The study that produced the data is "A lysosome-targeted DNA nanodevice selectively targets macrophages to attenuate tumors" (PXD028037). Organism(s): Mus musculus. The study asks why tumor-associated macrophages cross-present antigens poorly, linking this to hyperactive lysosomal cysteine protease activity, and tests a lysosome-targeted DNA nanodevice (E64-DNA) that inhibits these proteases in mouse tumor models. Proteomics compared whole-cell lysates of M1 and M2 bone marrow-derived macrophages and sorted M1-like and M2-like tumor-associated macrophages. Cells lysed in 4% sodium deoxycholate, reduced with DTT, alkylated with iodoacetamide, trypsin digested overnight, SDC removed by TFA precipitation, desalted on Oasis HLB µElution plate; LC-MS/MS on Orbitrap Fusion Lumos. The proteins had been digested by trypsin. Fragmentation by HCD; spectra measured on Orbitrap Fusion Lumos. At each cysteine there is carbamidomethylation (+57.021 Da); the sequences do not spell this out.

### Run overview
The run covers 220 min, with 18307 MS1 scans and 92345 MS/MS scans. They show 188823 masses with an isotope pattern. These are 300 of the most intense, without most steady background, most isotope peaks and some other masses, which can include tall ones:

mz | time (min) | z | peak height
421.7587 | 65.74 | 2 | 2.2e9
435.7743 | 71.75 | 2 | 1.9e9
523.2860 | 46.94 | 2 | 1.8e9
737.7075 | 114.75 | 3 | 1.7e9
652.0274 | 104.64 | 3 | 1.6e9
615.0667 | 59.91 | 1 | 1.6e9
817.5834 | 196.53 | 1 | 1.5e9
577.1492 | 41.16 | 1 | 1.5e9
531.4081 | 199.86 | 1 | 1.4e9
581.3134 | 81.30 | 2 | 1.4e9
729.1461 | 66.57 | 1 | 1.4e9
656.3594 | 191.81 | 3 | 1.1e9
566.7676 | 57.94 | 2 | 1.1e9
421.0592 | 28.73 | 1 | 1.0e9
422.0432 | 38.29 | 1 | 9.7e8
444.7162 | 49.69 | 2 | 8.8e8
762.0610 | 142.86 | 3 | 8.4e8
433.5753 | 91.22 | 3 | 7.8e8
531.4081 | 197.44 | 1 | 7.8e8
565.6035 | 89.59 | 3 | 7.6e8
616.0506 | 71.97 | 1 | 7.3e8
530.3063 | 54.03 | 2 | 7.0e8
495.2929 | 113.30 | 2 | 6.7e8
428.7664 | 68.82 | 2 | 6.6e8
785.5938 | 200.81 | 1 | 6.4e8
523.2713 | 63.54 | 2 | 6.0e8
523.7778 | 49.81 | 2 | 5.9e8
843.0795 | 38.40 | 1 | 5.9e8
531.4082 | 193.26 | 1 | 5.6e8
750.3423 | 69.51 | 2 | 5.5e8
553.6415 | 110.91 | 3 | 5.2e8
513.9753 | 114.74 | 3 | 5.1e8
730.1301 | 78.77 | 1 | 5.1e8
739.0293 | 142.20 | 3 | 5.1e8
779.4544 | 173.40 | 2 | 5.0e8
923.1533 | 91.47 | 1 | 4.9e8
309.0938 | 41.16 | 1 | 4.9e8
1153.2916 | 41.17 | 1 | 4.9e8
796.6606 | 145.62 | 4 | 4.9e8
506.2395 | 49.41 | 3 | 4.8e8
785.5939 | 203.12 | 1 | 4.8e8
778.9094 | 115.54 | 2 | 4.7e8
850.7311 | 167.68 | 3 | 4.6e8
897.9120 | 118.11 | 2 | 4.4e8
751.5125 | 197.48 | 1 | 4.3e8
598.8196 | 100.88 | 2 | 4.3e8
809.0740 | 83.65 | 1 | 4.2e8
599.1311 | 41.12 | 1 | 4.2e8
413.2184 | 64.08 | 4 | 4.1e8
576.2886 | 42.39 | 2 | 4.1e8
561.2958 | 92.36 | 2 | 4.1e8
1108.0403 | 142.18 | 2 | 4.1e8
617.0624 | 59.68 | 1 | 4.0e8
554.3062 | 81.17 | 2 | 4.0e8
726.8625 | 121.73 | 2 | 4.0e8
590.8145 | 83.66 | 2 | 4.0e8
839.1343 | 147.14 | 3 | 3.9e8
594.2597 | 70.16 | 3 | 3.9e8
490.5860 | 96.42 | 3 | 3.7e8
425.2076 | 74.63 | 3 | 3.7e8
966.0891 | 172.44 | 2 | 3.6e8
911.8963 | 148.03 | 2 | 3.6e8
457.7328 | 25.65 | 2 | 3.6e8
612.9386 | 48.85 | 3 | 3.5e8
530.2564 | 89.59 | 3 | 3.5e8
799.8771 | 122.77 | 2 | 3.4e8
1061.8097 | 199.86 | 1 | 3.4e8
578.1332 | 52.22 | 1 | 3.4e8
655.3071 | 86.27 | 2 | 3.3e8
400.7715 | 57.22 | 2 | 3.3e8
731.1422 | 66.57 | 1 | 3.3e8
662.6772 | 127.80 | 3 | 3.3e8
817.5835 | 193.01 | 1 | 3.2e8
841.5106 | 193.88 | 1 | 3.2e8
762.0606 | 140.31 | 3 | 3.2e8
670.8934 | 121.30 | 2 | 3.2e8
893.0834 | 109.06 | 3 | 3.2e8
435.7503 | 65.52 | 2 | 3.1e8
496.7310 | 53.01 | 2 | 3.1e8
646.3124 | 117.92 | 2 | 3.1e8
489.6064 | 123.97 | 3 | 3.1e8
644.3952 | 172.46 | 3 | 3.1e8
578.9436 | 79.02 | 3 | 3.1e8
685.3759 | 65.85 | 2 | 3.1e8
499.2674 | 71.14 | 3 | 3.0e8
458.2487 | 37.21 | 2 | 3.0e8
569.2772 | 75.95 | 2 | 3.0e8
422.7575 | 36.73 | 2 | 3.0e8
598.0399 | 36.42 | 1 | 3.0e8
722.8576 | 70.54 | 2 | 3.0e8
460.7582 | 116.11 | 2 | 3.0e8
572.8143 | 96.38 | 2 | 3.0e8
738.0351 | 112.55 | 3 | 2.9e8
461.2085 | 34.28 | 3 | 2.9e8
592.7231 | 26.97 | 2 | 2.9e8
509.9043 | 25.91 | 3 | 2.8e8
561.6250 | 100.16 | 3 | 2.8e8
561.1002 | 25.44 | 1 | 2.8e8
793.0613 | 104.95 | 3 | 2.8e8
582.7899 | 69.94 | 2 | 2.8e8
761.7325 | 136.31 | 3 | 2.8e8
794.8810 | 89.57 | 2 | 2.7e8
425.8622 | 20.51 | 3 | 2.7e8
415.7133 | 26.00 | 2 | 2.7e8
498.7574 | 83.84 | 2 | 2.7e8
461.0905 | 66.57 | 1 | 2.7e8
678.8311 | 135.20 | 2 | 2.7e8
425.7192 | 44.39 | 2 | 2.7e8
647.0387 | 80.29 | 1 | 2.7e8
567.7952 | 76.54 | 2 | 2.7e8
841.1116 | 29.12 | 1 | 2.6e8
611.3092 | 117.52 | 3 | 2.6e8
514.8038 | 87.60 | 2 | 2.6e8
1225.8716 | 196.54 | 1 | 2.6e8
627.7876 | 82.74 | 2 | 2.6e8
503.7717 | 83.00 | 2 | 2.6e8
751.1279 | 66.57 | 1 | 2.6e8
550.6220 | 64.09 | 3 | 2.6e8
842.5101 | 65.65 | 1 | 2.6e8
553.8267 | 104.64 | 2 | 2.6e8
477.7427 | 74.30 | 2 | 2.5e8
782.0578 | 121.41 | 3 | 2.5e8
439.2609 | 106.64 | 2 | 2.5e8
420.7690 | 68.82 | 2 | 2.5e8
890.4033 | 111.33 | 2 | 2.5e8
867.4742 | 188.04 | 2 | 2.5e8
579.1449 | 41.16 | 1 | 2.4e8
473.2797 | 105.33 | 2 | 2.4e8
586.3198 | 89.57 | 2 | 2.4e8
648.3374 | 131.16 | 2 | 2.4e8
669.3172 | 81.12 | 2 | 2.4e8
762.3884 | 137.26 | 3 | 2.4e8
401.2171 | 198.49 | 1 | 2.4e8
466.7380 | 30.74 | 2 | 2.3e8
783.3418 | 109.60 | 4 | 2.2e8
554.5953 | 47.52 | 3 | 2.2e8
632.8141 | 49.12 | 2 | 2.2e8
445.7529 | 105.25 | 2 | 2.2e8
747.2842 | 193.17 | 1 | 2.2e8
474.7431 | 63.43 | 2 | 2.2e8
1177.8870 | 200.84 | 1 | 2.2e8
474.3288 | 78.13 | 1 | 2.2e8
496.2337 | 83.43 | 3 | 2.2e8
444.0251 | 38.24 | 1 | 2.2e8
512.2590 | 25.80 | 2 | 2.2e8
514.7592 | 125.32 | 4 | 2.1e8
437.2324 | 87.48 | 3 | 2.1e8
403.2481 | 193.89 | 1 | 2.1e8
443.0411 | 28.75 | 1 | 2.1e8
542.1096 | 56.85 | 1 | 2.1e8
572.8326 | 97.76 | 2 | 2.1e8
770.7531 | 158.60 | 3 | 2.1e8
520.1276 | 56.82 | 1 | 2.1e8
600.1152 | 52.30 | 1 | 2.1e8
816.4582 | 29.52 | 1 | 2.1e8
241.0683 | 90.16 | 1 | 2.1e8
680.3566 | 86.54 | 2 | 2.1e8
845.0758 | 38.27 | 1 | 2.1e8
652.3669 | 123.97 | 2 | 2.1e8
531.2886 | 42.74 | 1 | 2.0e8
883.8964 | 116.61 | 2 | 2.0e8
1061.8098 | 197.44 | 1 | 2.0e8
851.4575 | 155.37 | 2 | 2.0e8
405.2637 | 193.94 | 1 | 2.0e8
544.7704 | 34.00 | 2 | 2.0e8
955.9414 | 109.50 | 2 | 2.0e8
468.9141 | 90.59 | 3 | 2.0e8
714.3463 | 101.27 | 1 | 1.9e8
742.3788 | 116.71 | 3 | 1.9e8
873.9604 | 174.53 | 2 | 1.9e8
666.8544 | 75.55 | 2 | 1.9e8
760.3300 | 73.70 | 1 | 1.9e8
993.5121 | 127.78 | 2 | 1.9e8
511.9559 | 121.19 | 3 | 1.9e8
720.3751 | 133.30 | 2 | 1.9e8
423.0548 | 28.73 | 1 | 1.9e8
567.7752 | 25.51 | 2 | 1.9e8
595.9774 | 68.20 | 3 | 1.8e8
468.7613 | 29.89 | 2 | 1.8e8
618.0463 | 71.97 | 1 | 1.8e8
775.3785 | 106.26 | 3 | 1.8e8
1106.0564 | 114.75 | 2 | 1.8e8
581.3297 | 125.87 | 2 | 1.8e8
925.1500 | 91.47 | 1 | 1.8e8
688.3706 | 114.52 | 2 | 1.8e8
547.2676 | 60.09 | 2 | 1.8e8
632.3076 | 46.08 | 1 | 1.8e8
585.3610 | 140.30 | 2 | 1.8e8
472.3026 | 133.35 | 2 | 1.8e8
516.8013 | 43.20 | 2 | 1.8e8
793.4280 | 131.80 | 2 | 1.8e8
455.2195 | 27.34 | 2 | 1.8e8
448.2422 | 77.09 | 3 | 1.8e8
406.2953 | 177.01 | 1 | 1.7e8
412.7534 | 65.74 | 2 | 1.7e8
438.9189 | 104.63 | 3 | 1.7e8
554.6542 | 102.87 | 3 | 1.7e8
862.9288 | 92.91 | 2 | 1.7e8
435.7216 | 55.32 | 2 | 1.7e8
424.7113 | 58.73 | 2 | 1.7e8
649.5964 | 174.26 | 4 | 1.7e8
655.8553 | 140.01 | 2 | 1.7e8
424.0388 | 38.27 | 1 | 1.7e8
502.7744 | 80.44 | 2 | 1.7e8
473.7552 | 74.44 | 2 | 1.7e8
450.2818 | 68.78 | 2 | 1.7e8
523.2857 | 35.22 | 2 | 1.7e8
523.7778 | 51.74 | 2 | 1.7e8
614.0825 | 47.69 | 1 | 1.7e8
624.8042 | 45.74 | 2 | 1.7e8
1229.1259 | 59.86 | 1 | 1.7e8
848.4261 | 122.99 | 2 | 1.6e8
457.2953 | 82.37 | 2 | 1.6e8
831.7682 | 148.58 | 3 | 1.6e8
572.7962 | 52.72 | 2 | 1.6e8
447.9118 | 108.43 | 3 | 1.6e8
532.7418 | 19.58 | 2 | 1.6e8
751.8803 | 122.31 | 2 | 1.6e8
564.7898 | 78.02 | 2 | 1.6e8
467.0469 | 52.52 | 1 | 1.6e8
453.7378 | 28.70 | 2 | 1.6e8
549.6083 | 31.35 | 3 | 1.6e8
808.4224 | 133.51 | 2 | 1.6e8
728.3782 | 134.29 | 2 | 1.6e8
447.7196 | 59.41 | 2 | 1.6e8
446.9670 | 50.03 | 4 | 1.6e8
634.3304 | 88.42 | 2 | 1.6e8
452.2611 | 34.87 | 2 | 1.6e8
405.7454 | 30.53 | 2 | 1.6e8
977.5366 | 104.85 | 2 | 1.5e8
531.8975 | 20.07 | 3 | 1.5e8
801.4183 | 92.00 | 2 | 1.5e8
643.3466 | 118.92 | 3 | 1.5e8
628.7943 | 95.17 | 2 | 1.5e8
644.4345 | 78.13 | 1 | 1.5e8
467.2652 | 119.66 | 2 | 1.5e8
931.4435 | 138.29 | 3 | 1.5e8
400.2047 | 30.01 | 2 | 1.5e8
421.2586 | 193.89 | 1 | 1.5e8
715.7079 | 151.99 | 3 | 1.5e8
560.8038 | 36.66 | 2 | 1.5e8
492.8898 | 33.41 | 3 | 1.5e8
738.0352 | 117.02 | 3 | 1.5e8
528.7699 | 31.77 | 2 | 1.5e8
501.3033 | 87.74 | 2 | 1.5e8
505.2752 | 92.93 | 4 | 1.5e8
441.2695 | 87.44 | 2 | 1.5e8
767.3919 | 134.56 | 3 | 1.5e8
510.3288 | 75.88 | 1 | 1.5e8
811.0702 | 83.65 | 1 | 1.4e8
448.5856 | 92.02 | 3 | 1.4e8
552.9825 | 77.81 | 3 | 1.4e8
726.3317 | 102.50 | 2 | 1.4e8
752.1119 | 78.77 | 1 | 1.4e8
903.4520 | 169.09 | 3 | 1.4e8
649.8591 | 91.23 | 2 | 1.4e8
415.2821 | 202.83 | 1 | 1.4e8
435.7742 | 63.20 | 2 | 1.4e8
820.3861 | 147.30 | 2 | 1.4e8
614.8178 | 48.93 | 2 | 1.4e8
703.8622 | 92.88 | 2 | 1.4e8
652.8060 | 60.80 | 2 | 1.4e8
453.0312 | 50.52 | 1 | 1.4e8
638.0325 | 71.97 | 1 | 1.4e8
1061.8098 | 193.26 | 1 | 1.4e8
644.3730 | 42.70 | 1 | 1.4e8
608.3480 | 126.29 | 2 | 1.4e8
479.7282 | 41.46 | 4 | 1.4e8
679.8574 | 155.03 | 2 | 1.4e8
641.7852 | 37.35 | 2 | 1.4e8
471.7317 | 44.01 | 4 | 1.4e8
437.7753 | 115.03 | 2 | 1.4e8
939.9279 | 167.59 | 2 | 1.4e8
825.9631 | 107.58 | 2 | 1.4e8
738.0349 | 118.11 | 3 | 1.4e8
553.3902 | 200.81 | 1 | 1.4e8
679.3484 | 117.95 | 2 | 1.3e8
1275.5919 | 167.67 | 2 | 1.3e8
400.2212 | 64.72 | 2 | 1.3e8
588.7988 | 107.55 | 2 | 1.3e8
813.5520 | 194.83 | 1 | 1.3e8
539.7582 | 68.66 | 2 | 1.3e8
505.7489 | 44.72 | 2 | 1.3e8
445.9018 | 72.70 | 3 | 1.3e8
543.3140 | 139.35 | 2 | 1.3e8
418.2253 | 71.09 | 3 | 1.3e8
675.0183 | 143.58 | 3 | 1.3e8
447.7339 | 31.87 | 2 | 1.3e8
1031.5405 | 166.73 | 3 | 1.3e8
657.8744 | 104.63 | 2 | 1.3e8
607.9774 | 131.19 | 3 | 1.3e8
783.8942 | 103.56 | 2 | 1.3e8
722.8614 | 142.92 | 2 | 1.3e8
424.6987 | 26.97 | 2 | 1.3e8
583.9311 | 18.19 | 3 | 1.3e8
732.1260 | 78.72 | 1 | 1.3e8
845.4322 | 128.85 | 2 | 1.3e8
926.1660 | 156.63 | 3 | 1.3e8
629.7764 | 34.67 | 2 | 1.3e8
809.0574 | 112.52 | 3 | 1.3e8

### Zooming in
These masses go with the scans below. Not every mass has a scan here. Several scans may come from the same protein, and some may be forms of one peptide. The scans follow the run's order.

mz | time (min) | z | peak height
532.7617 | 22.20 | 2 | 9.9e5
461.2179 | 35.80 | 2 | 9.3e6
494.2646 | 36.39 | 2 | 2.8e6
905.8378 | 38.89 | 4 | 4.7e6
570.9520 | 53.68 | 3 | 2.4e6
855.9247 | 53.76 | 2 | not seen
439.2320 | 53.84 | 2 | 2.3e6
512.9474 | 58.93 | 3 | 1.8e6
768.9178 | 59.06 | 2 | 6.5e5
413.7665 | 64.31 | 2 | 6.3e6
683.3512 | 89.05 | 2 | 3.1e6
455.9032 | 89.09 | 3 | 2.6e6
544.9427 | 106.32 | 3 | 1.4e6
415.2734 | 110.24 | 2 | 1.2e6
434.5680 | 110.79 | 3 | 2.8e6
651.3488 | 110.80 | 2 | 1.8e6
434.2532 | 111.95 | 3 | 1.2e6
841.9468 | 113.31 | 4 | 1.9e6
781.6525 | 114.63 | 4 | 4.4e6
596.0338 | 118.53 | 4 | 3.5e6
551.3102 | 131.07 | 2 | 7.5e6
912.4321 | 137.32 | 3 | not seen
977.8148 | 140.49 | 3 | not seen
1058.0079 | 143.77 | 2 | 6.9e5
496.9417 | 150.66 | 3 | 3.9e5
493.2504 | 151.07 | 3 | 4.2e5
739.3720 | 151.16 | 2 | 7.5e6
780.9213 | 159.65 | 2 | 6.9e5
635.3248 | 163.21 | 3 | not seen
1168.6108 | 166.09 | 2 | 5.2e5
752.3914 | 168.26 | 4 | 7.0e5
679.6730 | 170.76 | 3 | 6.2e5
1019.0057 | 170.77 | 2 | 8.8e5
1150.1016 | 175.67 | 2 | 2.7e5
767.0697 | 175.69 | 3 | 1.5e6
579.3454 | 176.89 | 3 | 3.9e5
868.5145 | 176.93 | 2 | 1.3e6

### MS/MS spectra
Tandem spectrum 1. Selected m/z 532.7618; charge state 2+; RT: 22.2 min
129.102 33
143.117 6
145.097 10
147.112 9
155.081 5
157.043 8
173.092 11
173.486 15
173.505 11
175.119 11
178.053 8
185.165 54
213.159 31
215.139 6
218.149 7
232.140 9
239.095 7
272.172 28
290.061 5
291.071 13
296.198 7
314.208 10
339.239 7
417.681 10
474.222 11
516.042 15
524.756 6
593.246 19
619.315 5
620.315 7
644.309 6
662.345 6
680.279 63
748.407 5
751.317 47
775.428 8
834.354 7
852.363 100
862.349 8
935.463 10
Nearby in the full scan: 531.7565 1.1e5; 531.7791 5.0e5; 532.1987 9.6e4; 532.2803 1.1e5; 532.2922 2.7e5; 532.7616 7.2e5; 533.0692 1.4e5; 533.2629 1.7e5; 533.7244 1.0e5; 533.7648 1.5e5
Likeliest peptide: VLTASGNSCR 99%
Peak identities: internal TA-CO (145.097); internal TA-H2O (155.081); internal TA (173.092); y1 (175.119); a2 (185.165); b2 (213.159); internal LT (215.139); b3-H2O (296.198); b3 (314.208); y8-H2O 2+ (417.681); y9-H2O 2+ (474.222); y5 (593.246); y6 (680.279); y7 (751.317); y8-H2O (834.354); y8 (852.363)

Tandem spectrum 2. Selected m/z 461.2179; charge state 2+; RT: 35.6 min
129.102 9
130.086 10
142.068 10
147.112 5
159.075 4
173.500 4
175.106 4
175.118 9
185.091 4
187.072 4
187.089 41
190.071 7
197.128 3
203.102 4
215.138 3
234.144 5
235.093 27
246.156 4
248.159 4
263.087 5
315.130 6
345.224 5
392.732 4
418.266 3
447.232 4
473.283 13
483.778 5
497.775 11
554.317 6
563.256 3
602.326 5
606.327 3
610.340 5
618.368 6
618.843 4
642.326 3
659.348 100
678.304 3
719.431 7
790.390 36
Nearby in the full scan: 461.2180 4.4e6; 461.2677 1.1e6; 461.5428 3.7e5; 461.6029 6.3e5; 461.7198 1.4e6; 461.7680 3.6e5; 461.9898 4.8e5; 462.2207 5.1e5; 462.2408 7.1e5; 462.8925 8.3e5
Likeliest peptide: MMGEQVAR 99%
Peak identities: internal GE-CO (159.075); y1 (175.118); internal GE (187.072); a2 (235.093); y2 (246.156); b2 (263.087); internal GEQ (315.130); y3 (345.224); y4 (473.283); y5 (602.326); y6-NH3 (642.326); y6 (659.348); y7 (790.390)

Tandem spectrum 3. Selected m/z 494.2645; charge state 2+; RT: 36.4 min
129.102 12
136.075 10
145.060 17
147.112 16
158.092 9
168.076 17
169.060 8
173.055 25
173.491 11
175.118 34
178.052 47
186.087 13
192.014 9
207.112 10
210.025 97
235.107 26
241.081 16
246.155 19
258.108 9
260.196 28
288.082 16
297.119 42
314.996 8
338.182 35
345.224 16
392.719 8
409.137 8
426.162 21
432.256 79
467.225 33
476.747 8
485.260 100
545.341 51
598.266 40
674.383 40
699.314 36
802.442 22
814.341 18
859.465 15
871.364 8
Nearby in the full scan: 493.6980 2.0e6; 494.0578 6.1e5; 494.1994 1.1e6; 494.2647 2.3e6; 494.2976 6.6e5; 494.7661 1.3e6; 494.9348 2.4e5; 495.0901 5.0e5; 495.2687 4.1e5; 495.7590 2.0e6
Likeliest peptide: QGQELSVAR 99%
Peak identities: a2 (158.092); b2-H2O (168.076); b2-NH3 (169.060); y1 (175.118); b2 (186.087); y2 (246.155); internal QE (258.108); b3-NH3 (297.119); y3 (345.224); y7-H2O 2+ (392.719); b4-NH3 (426.162); y4 (432.256); precursor-H2O 2+ (485.260); y5 (545.341); y6 (674.383); y7 (802.442); y8 (859.465)

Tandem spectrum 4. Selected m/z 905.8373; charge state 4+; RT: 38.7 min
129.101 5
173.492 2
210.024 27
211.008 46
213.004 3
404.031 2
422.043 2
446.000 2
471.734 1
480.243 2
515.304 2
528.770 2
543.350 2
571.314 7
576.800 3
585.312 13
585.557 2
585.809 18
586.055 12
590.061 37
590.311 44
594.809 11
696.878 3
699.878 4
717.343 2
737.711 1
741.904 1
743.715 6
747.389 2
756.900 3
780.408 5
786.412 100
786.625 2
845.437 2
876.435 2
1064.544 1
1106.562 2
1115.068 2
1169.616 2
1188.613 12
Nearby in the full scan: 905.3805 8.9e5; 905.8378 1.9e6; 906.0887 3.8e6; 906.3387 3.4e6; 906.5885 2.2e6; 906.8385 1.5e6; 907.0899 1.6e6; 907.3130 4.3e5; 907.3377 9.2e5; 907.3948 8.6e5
Likeliest peptide: no reliable match

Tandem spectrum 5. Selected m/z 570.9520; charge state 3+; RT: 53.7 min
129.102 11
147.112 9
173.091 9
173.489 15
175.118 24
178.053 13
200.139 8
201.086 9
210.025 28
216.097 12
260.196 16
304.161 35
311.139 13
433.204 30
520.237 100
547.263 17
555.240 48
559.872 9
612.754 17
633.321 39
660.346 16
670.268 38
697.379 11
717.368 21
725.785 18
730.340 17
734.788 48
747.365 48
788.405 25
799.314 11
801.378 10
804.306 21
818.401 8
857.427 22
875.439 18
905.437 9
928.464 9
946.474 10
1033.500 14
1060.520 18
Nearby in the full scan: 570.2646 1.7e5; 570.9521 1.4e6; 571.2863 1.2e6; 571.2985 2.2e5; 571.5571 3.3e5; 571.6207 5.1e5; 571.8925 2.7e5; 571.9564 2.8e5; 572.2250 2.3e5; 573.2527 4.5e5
Likeliest peptide: EAVQHLGASANLSEER 99%
Peak identities: a2 (173.091); y1 (175.118); b2 (201.086); internal GAS (216.097); y2 (304.161); y3 (433.204); y4 (520.237); b5-H2O (547.263); y5 (633.321); b6-H2O (660.346); b7-H2O (717.368); y6-NH3 (730.340); y6 (747.365); b8-H2O (788.405); y7-NH3 (801.378); y7 (818.401); b9-H2O (875.439); y8 (905.437); b10-H2O (946.474); y10 (1033.500); b11-H2O (1060.520)

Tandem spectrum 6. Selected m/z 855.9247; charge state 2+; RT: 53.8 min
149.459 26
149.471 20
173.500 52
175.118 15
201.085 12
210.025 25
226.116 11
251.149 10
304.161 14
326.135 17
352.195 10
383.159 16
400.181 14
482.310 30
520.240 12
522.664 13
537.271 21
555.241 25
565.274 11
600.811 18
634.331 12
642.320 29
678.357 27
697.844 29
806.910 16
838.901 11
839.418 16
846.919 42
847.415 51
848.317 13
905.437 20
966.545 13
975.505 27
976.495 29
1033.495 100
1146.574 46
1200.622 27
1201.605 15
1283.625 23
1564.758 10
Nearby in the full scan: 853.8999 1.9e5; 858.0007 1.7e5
The same neutral mass as scan 5, in a different charge state and at about the same time. The peaks in common include scan 5's b2, y1, y2, y4, y8 and y10.
Likeliest peptide: EAVQHLGASANLSEER 99%
Peak identities: y1 (175.118); b2 (201.085); internal HL (251.149); y2 (304.161); y4 (520.240); b5 (565.274); y12 2+ (642.320); b6 (678.357); y13-NH3 2+ (697.844); precursor-H2O 2+ (846.919); precursor-NH3 2+ (847.415); y8 (905.437); y10 (1033.495); y11 (1146.574); y12 (1283.625); y15-NH3 (1564.758)

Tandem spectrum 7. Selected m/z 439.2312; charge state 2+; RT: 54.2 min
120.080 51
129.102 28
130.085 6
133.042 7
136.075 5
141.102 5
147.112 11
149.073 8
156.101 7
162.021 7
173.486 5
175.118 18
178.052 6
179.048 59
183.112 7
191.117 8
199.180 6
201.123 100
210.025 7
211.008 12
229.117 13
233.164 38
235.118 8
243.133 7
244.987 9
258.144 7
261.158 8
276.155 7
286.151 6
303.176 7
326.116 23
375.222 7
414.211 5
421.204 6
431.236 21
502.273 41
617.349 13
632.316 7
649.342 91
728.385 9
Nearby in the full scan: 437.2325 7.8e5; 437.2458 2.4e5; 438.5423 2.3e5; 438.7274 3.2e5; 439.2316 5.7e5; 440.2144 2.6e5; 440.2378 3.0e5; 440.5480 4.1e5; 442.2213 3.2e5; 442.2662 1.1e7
Likeliest peptide: DIFAQQR 99%
Peak identities: F immonium (120.080); y1 (175.118); a2 (201.123); b2 (229.117); internal IF-CO (233.164); internal IF (261.158); y2-NH3 (286.151); y2 (303.176); y3-NH3 (414.211); y3 (431.236); y4 (502.273); y5-NH3 (632.316); y5 (649.342)

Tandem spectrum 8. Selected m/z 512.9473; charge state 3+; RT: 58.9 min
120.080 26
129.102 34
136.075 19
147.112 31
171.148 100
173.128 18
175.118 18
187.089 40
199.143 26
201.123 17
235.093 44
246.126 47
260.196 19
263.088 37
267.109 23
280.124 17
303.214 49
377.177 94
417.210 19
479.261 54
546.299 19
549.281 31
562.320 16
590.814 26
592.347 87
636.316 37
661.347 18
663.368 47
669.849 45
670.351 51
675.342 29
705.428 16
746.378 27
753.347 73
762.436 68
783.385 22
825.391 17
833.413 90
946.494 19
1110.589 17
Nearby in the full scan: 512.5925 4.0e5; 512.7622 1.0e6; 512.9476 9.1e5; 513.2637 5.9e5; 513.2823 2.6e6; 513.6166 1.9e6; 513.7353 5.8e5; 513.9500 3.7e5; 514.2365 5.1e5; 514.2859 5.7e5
Likeliest peptide: VVGTAGSDEKVAYLK 90%
Peak identities: y1-H2O (129.102); Y immonium (136.075); y1 (147.112); a2 (171.148); b2 (199.143); y2 (260.196); b12-NH3 2+ (549.281); y11 2+ (590.814); y13 2+ (669.849); y13 2+ 13C (670.351)
Apparently also in the isolation window: HEVLLISAEQDKR, charge 3, m/z 513.28; its peaks: y1 (175.118); b2 (267.109); y2 (303.214); b4 (479.261); y4 (546.299); b5 (592.347); y5 (675.342); b6 (705.428); y6 (746.378); y7 (833.413); y8 (946.494)

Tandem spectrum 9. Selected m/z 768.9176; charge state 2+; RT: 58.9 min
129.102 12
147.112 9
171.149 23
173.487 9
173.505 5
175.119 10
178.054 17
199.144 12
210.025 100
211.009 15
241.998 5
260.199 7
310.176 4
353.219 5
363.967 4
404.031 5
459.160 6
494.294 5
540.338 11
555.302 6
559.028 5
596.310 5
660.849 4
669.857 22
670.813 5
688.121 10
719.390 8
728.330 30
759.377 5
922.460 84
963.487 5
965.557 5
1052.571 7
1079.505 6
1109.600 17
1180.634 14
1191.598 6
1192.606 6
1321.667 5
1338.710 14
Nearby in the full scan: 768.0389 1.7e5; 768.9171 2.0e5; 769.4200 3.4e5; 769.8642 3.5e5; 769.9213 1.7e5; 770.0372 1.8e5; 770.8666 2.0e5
Same neutral mass as scan 8, at another charge and at about the same time. Recurring here: that scan's b2, y1, y2 and y13 2+.
Likeliest peptide: VVGTAGSDEKVAYLK 99%
Peak identities: y1-H2O (129.102); y1 (147.112); a2 (171.149); b2 (199.144); y2 (260.199); y4 (494.294); y10 2+ (555.302); y13-H2O 2+ (660.849); y13 2+ (669.857); y14 2+ (719.390); y9 (1052.571); y10 (1109.600); y11 (1180.634); y13-NH3 (1321.667); y13 (1338.710)

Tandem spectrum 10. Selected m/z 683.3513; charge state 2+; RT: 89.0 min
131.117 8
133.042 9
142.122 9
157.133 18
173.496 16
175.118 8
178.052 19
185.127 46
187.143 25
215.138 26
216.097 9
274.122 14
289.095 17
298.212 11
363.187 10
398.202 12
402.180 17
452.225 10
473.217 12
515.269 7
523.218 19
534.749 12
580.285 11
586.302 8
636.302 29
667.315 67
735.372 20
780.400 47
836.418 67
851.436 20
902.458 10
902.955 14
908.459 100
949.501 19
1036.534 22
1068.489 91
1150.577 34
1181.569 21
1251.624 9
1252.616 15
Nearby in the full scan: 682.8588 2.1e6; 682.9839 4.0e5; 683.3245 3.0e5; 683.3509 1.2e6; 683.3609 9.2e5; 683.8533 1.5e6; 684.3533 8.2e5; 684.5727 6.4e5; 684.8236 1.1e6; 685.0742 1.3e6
Likeliest peptide: IAICGAISQYNR 99%
Peak identities: C(cam) immonium (133.042); a2 (157.133); y1 (175.118); b2 (185.127); internal SQ (216.097); internal IC (274.122); internal CGA (289.095); b3 (298.212); internal AICG (402.180); y3 (452.225); b5 (515.269); y9 2+ (534.749); y4 (580.285); b6 (586.302); y5 (667.315); y6 (780.400); y7 (851.436); y8 (908.459); y9 (1068.489); y10 (1181.569); y11 (1252.616)
Apparently also in the isolation window: ITNSLTVLCSEK, charge 2, m/z 682.86; its peaks: b2 (215.138); y3 (363.187); y4 (523.218); y5 (636.302); y6 (735.372); y7 (836.418); y8 (949.501); y9 (1036.534); y10 (1150.577); y11 (1251.624)

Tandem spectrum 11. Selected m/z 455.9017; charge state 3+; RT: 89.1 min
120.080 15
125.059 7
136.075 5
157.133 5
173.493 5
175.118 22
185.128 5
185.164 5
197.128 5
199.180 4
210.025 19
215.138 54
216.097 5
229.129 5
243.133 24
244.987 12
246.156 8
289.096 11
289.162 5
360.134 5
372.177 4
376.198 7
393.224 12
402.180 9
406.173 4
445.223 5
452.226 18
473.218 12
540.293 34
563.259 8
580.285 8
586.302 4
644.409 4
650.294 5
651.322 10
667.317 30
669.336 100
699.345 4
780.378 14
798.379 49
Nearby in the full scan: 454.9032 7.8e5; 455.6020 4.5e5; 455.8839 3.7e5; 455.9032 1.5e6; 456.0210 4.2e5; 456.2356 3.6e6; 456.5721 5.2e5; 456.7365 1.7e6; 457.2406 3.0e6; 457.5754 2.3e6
Same neutral mass as scan 10, in a different charge state and at about the same time. The peaks in common include that scan's b2, b6, y1, y3, y4 and y5.
Likeliest peptide: IAICGAISQYNR 99%
Peak identities: Y immonium (136.075); a2 (157.133); y1 (175.118); b2 (185.128); internal CGA (289.096); y2 (289.162); internal AICG (402.180); internal QYN (406.173); y3 (452.226); y4-NH3 (563.259); y4 (580.285); b6 (586.302); y5-NH3 (650.294); y5 (667.317)
Apparently also in the isolation window: LEEFFAR, charge 2, m/z 456.24; its peaks: b2 (243.133); y2 (246.156); b3 (372.177); y3 (393.224); y4 (540.293); y5 (669.336); y6 (798.379)

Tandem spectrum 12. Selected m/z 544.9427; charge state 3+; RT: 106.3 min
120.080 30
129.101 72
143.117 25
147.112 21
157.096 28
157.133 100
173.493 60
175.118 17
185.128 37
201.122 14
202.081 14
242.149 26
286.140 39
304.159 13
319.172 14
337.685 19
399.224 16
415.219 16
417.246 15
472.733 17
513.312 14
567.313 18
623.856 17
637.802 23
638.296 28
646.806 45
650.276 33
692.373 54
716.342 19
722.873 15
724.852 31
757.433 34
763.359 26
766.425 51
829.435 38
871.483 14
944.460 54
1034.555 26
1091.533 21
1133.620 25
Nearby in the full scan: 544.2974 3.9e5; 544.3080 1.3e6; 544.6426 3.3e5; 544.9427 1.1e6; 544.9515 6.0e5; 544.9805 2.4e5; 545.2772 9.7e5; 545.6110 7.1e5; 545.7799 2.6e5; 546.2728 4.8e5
Likeliest peptide: ALGVSNFN(+0.98)HFQIER 99%
Peak identities: F immonium (120.080); internal GV-CO (129.101); internal GV (157.096); a2 (157.133); y1 (175.118); b2 (185.128); internal SN (202.081); b3 (242.149); y2 (304.159); y5-H2O 2+ (337.685); y6 2+ (415.219); y3 (417.246); y7 2+ (472.733); y10-H2O 2+ (637.802); y10-NH3 2+ (638.296); y10 2+ (646.806); y5 (692.373); y12-NH3 2+ (716.342); y12 2+ (724.852); y6 (829.435); y7 (944.460); y8 (1091.533)

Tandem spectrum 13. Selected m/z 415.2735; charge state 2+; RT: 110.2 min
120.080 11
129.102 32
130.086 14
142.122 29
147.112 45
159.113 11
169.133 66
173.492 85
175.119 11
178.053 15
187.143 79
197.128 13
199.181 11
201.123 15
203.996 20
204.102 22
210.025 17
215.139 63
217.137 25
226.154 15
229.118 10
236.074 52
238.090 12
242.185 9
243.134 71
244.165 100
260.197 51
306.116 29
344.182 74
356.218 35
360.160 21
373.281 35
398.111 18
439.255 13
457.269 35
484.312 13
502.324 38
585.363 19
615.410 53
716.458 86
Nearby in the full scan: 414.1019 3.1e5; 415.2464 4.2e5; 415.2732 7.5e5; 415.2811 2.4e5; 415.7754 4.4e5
Likeliest peptide: ITIEILK 95%; alternatively ITLELLK 5%
Leucine and isoleucine cannot be told apart here.
Peak identities for the first candidate: y1-H2O (129.102); y1-NH3 (130.086); y1 (147.112); a2 (187.143); b2-H2O (197.128); b2 (215.139); y2-H2O (242.185); y2 (260.197); internal TIE (344.182); internal IEI (356.218); y3 (373.281); b4-H2O (439.255); b4 (457.269); y4-H2O (484.312); y4 (502.324); y5 (615.410); y6 (716.458)

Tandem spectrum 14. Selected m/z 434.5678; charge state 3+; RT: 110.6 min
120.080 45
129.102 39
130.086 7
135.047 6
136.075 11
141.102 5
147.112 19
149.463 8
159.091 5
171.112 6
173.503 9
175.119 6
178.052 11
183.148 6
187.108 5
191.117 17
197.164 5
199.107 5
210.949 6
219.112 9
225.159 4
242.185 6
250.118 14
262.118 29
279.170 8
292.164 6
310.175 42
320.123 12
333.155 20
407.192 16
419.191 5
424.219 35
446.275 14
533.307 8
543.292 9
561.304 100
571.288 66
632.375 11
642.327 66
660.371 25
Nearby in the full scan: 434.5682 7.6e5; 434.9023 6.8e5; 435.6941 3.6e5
Likeliest peptide: KLGFDVAFNYK 99%
Peak identities: F immonium (120.080); y1-H2O (129.102); y1-NH3 (130.086); Y immonium (136.075); b3-H2O 2+ (141.102); y1 (147.112); internal LG (171.112); internal AF-CO (191.117); internal AF (219.112); b2-NH3 (225.159); b2 (242.185); internal FN (262.118); y2-H2O (292.164); y2 (310.175); internal GFD (320.123); internal AFN (333.155); y3-NH3 (407.192); internal GFDV (419.191); y3 (424.219); b4 (446.275); a5 (533.307); b5-H2O (543.292); b5 (561.304); y4 (571.288); a6 (632.375); y5 (642.327); b6 (660.371)

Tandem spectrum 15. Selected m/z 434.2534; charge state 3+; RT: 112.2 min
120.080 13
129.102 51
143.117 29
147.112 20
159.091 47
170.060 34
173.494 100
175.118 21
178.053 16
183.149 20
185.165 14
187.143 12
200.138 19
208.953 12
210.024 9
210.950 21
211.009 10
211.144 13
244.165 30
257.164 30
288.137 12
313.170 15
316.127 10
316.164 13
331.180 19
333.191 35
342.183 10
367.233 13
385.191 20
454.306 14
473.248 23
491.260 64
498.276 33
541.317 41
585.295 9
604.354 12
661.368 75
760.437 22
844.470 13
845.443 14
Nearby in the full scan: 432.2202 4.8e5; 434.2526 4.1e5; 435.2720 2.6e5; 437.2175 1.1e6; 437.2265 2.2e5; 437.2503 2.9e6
Likeliest peptide: AKMPIVGLGTWK 70%; alternatively AKMPLVGLGTWK 30%
Leucine and isoleucine cannot be told apart here.
Peak identities for the first candidate: y1-H2O (129.102); y1 (147.112); W immonium (159.091); internal PI-CO (183.149); b2 (200.138); internal PI (211.144); internal TW (288.137); b3-H2O (313.170); y2-NH3 (316.164); b3 (331.180); y2 (333.191); internal MPI (342.183); internal PIVG (367.233); y4-H2O (473.248); y4 (491.260); b5 (541.317); y5 (604.354); y6 (661.368); y7 (760.437)

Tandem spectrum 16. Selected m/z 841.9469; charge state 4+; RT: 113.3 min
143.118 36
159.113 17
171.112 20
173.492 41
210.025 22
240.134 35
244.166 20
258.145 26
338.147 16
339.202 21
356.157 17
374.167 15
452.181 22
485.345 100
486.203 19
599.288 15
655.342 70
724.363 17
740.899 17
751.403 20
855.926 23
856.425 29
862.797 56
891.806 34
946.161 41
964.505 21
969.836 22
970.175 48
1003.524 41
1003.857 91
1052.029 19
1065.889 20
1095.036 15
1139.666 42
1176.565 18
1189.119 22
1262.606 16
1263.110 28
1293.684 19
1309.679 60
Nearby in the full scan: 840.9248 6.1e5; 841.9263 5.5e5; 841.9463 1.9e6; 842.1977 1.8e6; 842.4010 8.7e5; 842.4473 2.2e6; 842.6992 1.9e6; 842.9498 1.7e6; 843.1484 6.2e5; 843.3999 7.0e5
Likeliest peptide: GISVTAYSPLGSPDRPSAKPEDPSLLEDPKIK 90%
Peak identities: a2 (143.118); b2 (171.112); b3-H2O (240.134); b3 (258.145); b4-H2O (339.202); y4 (485.345); y13 2+ (740.899); y24 3+ (862.797); y25 3+ (891.806); y26 3+ (946.161); y27 3+ (969.836); y27 3+ 13C (970.175); y28 3+ (1003.524); y28 3+ 13C (1003.857); y10 (1139.666); y24 2+ (1293.684); b26-H2O 2+ (1309.679)

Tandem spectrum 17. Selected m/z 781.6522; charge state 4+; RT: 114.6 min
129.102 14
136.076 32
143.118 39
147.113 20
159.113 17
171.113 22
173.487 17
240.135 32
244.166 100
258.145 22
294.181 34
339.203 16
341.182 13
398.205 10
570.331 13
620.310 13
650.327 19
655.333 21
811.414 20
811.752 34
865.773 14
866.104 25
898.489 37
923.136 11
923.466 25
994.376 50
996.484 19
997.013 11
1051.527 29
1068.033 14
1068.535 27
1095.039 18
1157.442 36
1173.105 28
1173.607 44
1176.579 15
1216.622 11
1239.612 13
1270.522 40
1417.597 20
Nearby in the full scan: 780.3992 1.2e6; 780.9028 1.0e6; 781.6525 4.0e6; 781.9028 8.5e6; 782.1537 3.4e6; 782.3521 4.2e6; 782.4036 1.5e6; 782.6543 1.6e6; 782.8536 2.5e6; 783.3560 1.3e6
Relative to scan 16, this peptide measures about 241.18 Da lighter. The peaks in common include that scan's b2 and b3. Moved by the same mass, divided by the ion's charge: that scan's y4 to 244.166 (y2 here), y10 to 898.489 (y8 here), y13 2+ to 620.310 (y11 2+ here), y24 2+ to 1173.105 (y22 2+ here), y25 3+ to 811.414 (y23 3+ here).
Likeliest peptide: GISVTAYSPLGSPDRPSAKPEDPSLLEDPK 90%
Peak identities: y1-H2O (129.102); Y immonium (136.076); a2 (143.118); y1 (147.113); b2 (171.113); b3-H2O (240.135); y2 (244.166); b3 (258.145); b4-H2O (339.203); y3-H2O (341.182); y11 2+ (620.310); internal PSLLED (655.333); y23 3+ (811.414); y23 3+ 13C (811.752); y24 3+ (865.773); y24 3+ 13C (866.104); y8 (898.489); y26 3+ (923.136); y26 3+ 13C (923.466); y9-NH3 (996.484); y20 2+ (1068.033); y20 2+ 13C (1068.535); y22 2+ (1173.105); y22 2+ 13C (1173.607); y23 2+ (1216.622); y11 (1239.612)

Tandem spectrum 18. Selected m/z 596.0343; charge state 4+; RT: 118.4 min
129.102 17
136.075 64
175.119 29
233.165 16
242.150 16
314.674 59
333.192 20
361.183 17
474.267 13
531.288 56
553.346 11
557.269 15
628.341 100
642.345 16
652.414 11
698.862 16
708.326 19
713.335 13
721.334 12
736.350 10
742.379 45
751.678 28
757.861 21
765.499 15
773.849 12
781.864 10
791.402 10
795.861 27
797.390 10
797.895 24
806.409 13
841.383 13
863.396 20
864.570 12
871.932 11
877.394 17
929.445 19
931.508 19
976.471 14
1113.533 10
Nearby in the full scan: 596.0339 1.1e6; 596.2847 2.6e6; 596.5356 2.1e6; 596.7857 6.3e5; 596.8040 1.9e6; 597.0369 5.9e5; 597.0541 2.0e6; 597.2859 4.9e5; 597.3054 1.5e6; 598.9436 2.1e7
Likeliest peptide: unidentified

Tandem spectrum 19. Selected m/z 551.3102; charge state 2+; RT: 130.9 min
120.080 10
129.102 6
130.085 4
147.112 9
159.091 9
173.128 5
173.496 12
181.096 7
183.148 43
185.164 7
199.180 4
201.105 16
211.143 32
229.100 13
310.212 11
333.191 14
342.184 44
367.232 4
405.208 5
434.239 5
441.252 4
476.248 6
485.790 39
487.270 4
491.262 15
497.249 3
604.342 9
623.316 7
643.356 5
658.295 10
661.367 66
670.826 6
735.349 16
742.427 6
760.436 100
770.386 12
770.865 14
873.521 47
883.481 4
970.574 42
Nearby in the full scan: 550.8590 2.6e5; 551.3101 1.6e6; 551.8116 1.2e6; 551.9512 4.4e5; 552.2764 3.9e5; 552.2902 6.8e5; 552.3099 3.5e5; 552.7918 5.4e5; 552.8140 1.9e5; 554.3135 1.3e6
Likeliest peptide: MPIVGLGTWK 70%; alternatively MPLVGLGTWK 30%
Leucine and isoleucine cannot be told apart here.
Peak identities for the first candidate: y1-H2O (129.102); y1-NH3 (130.085); y1 (147.112); W immonium (159.091); internal PI-CO (183.148); a2 (201.105); internal PI (211.143); b2 (229.100); internal PIV (310.212); y2 (333.191); b3 (342.184); internal PIVG (367.232); y3 (434.239); b4 (441.252); y9 2+ (485.790); y4 (491.262); y5 (604.342); y6-H2O (643.356); y6 (661.367); y7-H2O (742.427); y7 (760.436); y8 (873.521); y9 (970.574)

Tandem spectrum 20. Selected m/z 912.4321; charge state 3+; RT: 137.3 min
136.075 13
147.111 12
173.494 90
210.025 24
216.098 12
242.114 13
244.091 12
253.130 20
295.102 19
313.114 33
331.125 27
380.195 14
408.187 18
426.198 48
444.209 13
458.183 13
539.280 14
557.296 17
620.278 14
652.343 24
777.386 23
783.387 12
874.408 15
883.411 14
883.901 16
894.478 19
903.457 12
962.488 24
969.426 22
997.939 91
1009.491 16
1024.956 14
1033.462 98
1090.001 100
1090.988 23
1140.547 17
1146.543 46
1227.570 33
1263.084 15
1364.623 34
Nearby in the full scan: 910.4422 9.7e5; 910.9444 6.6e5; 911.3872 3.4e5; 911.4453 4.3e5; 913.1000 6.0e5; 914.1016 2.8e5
Likeliest peptide: ENSLILAGGDCQLHSMDLETGAFTR 99%
Peak identities: a2 (216.098); b2 (244.091); b3-H2O (313.114); b3 (331.125); b4-H2O (426.198); b4 (444.209); b5-H2O (539.280); b5 (557.296); y6 (652.343); y15-H2O 2+ (874.408); y15 2+ (883.411); y8 (894.478); y17 2+ (969.426); y18 2+ (997.939); y9 (1009.491); y19-NH3 2+ (1024.956); y19 2+ (1033.462); y20 2+ (1090.001); y10 (1140.547); y21 2+ (1146.543); y11 (1227.570); y12 (1364.623)

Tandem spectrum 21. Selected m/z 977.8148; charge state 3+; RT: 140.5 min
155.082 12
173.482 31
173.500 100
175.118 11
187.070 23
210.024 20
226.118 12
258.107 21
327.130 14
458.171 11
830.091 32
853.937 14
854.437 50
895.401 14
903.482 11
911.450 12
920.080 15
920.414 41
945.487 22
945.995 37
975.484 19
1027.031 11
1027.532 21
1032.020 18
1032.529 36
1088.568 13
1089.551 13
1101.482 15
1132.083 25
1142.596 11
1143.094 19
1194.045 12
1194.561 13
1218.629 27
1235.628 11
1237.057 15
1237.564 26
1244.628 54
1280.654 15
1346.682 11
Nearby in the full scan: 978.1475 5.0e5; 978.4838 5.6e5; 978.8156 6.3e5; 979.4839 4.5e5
Likeliest peptide: GEGEAPQSLLTMEEIQSVEETQIKER 90%
Peak identities: y1 (175.118); b2 (187.070); internal GEA (258.107); y7 (903.482); y16 2+ (975.484); y17 2+ (1032.020); y8 (1032.529); y18 2+ (1088.568); y19 2+ (1132.083); y10 (1218.629); y21-H2O 2+ (1235.628); y21 2+ (1244.628); y11 (1346.682)

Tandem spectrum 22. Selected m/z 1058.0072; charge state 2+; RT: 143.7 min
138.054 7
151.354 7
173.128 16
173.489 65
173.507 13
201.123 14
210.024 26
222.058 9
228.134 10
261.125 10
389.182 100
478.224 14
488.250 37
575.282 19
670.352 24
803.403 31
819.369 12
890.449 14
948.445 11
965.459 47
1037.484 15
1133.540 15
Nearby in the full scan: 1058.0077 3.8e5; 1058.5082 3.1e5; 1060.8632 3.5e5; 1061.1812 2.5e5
Likeliest peptide: unassigned

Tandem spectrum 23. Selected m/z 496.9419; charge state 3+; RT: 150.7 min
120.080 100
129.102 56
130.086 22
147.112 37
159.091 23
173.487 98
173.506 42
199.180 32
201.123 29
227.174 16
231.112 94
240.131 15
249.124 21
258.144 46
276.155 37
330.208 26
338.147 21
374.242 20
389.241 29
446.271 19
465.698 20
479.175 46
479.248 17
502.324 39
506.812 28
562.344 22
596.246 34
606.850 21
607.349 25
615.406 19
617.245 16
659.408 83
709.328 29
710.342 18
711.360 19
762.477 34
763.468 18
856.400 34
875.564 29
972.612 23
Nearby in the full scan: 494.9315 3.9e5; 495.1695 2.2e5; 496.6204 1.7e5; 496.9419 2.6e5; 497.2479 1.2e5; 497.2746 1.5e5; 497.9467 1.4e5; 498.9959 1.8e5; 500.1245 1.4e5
Likeliest peptide: EFAEHIFLLIEK 99%
Peak identities: F immonium (120.080); y1-H2O (129.102); y1-NH3 (130.086); y1 (147.112); internal LL-CO (199.180); internal LL (227.174); a2 (249.124); y2-H2O (258.144); y2 (276.155); internal AEH (338.147); internal IFL (374.242); y3 (389.241); y4 (502.324); y8 2+ (506.812); b5-H2O (596.246); y10 2+ (606.850); y10 2+ 13C (607.349); y5 (615.406); b6-H2O (709.328); y6 (762.477); b7-H2O (856.400); y7 (875.564)

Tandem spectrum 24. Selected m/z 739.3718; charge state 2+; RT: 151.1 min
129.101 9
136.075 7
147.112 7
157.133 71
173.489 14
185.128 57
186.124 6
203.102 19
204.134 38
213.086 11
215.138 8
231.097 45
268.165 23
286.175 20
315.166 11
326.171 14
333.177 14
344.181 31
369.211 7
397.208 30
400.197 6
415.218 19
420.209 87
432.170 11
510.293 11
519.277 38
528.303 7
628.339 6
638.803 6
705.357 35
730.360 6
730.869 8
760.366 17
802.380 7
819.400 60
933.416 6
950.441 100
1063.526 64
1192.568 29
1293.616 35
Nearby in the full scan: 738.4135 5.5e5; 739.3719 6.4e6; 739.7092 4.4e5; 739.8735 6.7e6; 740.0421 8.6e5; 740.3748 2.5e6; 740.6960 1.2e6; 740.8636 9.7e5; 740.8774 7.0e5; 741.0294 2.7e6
Likeliest peptide: ALTELMNWVSEGK 99%
Peak identities: y1-H2O (129.101); y1 (147.112); a2 (157.133); b2 (185.128); y2-H2O (186.124); internal TE-CO (203.102); y2 (204.134); internal TE-H2O (213.086); internal LT (215.138); internal TE (231.097); b3-H2O (268.165); b3 (286.175); y3-H2O (315.166); internal LTE-H2O (326.171); y3 (333.177); internal LTE (344.181); b4-H2O (397.208); internal NWV (400.197); b4 (415.218); y4 (420.209); internal MNW (432.170); b5-H2O (510.293); y5 (519.277); b5 (528.303); y11-NH3 2+ (638.803); y6 (705.357); precursor-H2O 2+ (730.360); precursor-H2O 2+ 13C (730.869); y7-NH3 (802.380); y7 (819.400); y8-NH3 (933.416); y8 (950.441); y9 (1063.526); y10 (1192.568); y11 (1293.616)

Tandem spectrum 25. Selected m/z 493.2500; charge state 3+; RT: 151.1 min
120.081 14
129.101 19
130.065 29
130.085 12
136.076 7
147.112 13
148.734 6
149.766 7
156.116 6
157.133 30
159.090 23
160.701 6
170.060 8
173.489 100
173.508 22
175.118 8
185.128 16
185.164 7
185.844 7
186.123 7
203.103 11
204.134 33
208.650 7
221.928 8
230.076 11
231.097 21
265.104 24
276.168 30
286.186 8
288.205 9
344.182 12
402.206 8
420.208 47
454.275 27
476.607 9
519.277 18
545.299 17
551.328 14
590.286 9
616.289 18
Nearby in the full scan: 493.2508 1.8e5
Same neutral mass as scan 24, in a different charge state and at about the same time. Shared peaks include that scan's b2, y1, y2, y4 and y5.
Likeliest peptide: ALTELMNWVSEGK 90%
Peak identities: y1-H2O (129.101); y1-NH3 (130.085); y1 (147.112); a2 (157.133); W immonium (159.090); b2 (185.128); y2-H2O (186.123); y2 (204.134); internal LTE (344.182); y4 (420.208); y5 (519.277)

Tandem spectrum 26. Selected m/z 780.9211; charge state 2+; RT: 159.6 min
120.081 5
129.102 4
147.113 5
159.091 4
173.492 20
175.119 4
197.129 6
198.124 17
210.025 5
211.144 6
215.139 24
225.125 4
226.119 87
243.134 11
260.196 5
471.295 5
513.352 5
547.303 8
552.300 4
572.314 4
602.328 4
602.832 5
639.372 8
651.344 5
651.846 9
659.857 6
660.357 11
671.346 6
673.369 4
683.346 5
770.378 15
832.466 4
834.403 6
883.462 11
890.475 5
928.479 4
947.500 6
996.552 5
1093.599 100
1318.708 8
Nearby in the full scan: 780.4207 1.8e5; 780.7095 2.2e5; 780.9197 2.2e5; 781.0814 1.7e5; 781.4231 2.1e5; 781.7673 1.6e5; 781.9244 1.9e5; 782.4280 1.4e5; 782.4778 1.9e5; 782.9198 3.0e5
Likeliest peptide: ELPQPLLSMEYLK 99%
Peak identities: y1-H2O (129.102); y1 (147.113); internal PQ-CO (198.124); internal LP (211.144); a2 (215.139); b2-H2O (225.125); internal PQ (226.119); b2 (243.134); y2 (260.196); y9 2+ (547.303); y4 (552.300); y10-H2O 2+ (602.328); y10-H2O 2+ 13C (602.832); y11-NH3 2+ (651.344); y11 2+ (659.857); internal PLLSME (671.346); y5 (683.346); y6 (770.378); y7 (883.462); y8 (996.552); y9 (1093.599); y11 (1318.708)

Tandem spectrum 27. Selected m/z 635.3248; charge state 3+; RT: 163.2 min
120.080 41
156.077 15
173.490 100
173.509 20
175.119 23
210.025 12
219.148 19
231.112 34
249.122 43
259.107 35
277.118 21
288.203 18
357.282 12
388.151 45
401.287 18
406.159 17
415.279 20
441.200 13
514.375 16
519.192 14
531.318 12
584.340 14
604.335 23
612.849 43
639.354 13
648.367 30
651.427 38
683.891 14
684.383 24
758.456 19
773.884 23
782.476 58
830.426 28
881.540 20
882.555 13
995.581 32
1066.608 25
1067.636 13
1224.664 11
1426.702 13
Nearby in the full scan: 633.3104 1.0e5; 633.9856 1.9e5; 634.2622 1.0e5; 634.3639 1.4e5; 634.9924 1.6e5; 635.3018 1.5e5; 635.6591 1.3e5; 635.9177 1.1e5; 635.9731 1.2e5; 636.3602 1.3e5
Likeliest peptide: EFEMAAGTANVMHLLIR at M+1 99%
Peak identities: F immonium (120.080); y1 (175.119); a2 (249.122); b2-H2O (259.107); b2 (277.118); y2 (288.203); b3-H2O (388.151); y3 (401.287); b3 (406.159); y4 (514.375); b4-H2O (519.192); y10 2+ (584.340); y11-NH3 2+ (604.335); y11 2+ (612.849); y12-H2O 2+ (639.354); y12 2+ (648.367); y5 (651.427); y13 2+ (683.891); y6 (782.476); y7 (881.540); y8 (995.581); y9 (1066.608)

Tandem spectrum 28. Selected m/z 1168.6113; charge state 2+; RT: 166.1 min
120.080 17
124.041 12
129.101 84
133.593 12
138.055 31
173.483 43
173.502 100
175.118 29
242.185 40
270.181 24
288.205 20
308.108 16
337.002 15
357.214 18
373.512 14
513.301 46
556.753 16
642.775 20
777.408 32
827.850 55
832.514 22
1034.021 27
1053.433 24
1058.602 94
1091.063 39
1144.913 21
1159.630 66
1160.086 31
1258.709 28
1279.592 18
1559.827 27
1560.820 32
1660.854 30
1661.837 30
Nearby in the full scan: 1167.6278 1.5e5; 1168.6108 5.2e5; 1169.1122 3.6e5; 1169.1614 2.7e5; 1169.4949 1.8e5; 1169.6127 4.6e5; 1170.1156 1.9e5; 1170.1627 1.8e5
Likeliest peptide: GVLKDYTGEDVTPENFLAVLR 99%
Peak identities: F immonium (120.080); a2 (129.101); y1 (175.118); a3 (242.185); b3 (270.181); y2 (288.205); internal LKD (357.214); b5 (513.301); b7 (777.408); y7 (832.514); y18 2+ (1034.021); y9 (1058.602); y10 (1159.630); precursor-NH3 2+ (1160.086); y11 (1258.709); y14 (1559.827); y14 13C (1560.820); y15 (1660.854)

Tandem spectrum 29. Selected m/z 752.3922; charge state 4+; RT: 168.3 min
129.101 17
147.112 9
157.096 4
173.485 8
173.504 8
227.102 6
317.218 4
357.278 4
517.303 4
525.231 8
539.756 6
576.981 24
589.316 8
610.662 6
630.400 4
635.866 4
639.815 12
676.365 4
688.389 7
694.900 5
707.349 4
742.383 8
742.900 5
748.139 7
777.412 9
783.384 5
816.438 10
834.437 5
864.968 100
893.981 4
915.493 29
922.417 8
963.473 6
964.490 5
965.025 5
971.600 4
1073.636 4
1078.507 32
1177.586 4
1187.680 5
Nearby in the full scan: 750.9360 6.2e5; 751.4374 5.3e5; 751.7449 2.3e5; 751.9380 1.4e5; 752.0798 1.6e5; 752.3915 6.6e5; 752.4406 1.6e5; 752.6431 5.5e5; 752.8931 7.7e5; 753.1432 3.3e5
Likeliest peptide: GVLKDYTGEDVTPENFLAVLRGDAEAVK 90%
Peak identities: a2 (129.101); y1 (147.112); b2 (157.096); internal PE (227.102); y3 (317.218); y5 (517.303); b10 2+ (539.756); y16 3+ (576.981); y17 3+ (610.662); b12 2+ (639.815); b6 (676.365); y13 2+ (694.900); precursor-NH3 4+ (748.139); b7 (777.412); y15 2+ (816.438); b8 (834.437); y16 2+ (864.968); y17 2+ (915.493); b9 (963.473); y18 2+ (965.025); b10 (1078.507); b11 (1177.586)

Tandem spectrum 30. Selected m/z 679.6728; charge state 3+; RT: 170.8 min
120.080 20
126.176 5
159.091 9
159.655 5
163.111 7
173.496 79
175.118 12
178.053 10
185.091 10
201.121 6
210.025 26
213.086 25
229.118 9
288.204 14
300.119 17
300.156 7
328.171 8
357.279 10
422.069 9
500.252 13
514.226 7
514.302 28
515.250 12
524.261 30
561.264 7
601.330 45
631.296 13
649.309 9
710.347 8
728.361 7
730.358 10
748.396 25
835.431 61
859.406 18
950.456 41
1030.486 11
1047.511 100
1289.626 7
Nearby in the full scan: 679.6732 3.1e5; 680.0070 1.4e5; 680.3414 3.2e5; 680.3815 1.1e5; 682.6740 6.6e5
Likeliest peptide: MTLTMAVELPDSFSPELR 99%
Peak identities: F immonium (120.080); y1 (175.118); internal SP (185.091); internal VE-CO (201.121); internal PD (213.086); internal VE (229.118); y2 (288.204); internal PDS (300.119); internal AVE (300.156); b3-H2O (328.171); y4 (514.302); y9-H2O 2+ (515.250); y9 2+ (524.261); y5 (601.330); b6-H2O (631.296); b6 (649.309); b7-H2O (730.358); y6 (748.396); y7 (835.431); b8-H2O (859.406); y8 (950.456); y9-NH3 (1030.486); y9 (1047.511); b12 (1289.626)

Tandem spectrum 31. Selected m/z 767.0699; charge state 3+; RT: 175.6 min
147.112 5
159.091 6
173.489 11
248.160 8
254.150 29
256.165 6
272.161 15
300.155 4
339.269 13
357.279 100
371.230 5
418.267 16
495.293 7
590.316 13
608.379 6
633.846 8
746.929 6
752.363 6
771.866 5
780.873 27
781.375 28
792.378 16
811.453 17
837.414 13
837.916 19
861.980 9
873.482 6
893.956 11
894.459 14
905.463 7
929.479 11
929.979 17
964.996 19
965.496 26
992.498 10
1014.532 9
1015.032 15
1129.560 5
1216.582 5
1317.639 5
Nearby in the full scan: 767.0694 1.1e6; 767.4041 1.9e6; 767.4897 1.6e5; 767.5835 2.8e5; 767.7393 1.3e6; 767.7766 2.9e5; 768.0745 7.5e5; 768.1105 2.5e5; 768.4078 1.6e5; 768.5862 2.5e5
Likeliest peptide: GTIVAALLGWTSHSISDGN(+0.98)GLTK 98%
Peak identities: y1 (147.112); W immonium (159.091); y2 (248.160); b3-H2O (254.150); internal AAL (256.165); b3 (272.161); b4 (371.230); y4 (418.267); b6-H2O (495.293); y6 (590.316); b7-H2O (608.379); y14 2+ (752.363); y15-H2O 2+ (771.866); y15 2+ (780.873); y15 2+ 13C (781.375); y8 (792.378); y16 2+ (837.414); y16 2+ 13C (837.916); y17 2+ (893.956); y17 2+ 13C (894.459); y9 (905.463); y18 2+ (929.479); y18 2+ 13C (929.979); y19 2+ (964.996); y19 2+ 13C (965.496); y10 (992.498); y20 2+ (1014.532); y20 2+ 13C (1015.032); y11 (1129.560); y12 (1216.582); y13 (1317.639)

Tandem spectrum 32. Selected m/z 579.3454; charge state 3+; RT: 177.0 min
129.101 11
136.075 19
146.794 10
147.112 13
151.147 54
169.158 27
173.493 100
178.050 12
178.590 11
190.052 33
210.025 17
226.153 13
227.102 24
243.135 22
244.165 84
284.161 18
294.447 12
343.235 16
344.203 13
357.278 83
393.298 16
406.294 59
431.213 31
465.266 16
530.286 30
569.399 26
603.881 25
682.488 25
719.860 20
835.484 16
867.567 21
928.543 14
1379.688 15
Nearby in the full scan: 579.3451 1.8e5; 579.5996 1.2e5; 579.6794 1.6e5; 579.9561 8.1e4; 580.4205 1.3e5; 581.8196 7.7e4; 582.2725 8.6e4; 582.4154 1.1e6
Likeliest peptide: TSLEVPEINALLLVPK 99%
Peak identities: y1-H2O (129.101); y1 (147.112); y2-H2O (226.153); y2 (244.165); b3-H2O (284.161); y3 (343.235); b4 (431.213); b5 (530.286); y5 (569.399); y11 2+ (603.881); y6 (682.488); y8 (867.567)

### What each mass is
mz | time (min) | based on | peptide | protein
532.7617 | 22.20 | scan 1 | VLTASGNSCR | Thoc6
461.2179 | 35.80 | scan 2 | MMGEQVAR | Ptgr1
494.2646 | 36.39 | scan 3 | QGQELSVAR | Ubxn1
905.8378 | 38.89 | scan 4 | unlabelled | -
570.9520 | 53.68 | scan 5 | EAVQHLGASANLSEER | Commd5
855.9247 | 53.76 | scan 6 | EAVQHLGASANLSEER | Commd5
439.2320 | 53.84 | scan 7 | DIFAQQR | Arhgap18
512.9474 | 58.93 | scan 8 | VVGTAGSDEKVAYLK | Ptgr1
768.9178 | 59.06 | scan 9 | VVGTAGSDEKVAYLK | Ptgr1
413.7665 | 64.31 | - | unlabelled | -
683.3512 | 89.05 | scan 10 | IAICGAISQYNR | Ptgr1
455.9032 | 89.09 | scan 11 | IAICGAISQYNR | Ptgr1
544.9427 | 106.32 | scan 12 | ALGVSNFN(+0.98)HFQIER | Akr1b8
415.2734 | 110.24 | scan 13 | ITIEILK | Vcpip1 (or a close relative)
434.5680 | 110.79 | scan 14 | KLGFDVAFNYK | Ptgr1
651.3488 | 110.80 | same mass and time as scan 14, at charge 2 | KLGFDVAFNYK | Ptgr1
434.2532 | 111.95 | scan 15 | AKMPIVGLGTWK (I or L uncertain) | Akr1b8 (or a close relative)
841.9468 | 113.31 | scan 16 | GISVTAYSPLGSPDRPSAKPEDPSLLEDPKIK | Akr1b8
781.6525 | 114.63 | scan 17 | GISVTAYSPLGSPDRPSAKPEDPSLLEDPK | Akr1b8
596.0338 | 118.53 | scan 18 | unlabelled | -
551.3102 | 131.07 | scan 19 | MPIVGLGTWK (I or L uncertain) | Akr1b8 (or a close relative)
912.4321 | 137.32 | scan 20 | ENSLILAGGDCQLHSMDLETGAFTR | Thoc6
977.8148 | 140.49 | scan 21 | GEGEAPQSLLTMEEIQSVEETQIKER | Grk2
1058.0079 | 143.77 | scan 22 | unlabelled | -
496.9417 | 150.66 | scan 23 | EFAEHIFLLIEK | Cmas
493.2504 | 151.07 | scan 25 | ALTELMNWVSEGK | Ptgr1
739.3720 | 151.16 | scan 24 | ALTELMNWVSEGK | Ptgr1
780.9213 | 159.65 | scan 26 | ELPQPLLSMEYLK | Arhgap18
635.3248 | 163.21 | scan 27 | EFEMAAGTANVMHLLIR at M+1 | Arhgap18
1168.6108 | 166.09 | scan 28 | GVLKDYTGEDVTPENFLAVLR | Lgmn
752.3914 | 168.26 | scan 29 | GVLKDYTGEDVTPENFLAVLRGDAEAVK | Lgmn
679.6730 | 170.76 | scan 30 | MTLTMAVELPDSFSPELR | Grk2
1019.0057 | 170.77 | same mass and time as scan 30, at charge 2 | MTLTMAVELPDSFSPELR | Grk2
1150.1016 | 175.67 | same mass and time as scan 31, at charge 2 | GTIVAALLGWTSHSISDGN(+0.98)GLTK | Ptgr1
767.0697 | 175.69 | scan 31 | GTIVAALLGWTSHSISDGN(+0.98)GLTK | Ptgr1
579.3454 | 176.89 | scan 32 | TSLEVPEINALLLVPK | Thoc6
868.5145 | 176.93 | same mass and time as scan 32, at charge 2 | TSLEVPEINALLLVPK | Thoc6

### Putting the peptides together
- Scans 1, 20 and 32: 3 peptides of THO complex subunit 6 homolog (Thoc6, Q5U4D9). These scans cover residues 122-162 and 316-325 of its 341 residues.
- Scans 2, 8, 9, 10, 11, 14, 24, 25 and 31: 6 peptides of Prostaglandin reductase 1 (Ptgr1, Q91YR9). These scans cover residues 63-70, 82-104, 169-194, 236-247 and 283-295 of its 329 residues.
- Scans 7, 26 and 27: 3 peptides of Rho GTPase-activating protein 18 (Arhgap18, Q8K0Q5). These scans cover residues 171-177, 409-421 and 501-517 of its 663 residues.
- Scans 12, 15, 16, 17 and 19: 5 peptides of Aldose reductase-related protein 2 (Akr1b8, P45377). These scans cover residues 11-22, 156-169 and 204-235 of its 316 residues. 2 of the peptides could also come from a close relative.
- Scans 21 and 30: 2 peptides of Beta-adrenergic receptor kinase 1 (Grk2, Q99MK8). These scans cover residues 405-422 and 592-617 of its 689 residues.
- Scans 28 and 29: 2 peptides of Legumain (Lgmn, O89017). These scans cover residues 100-127 of its 435 residues.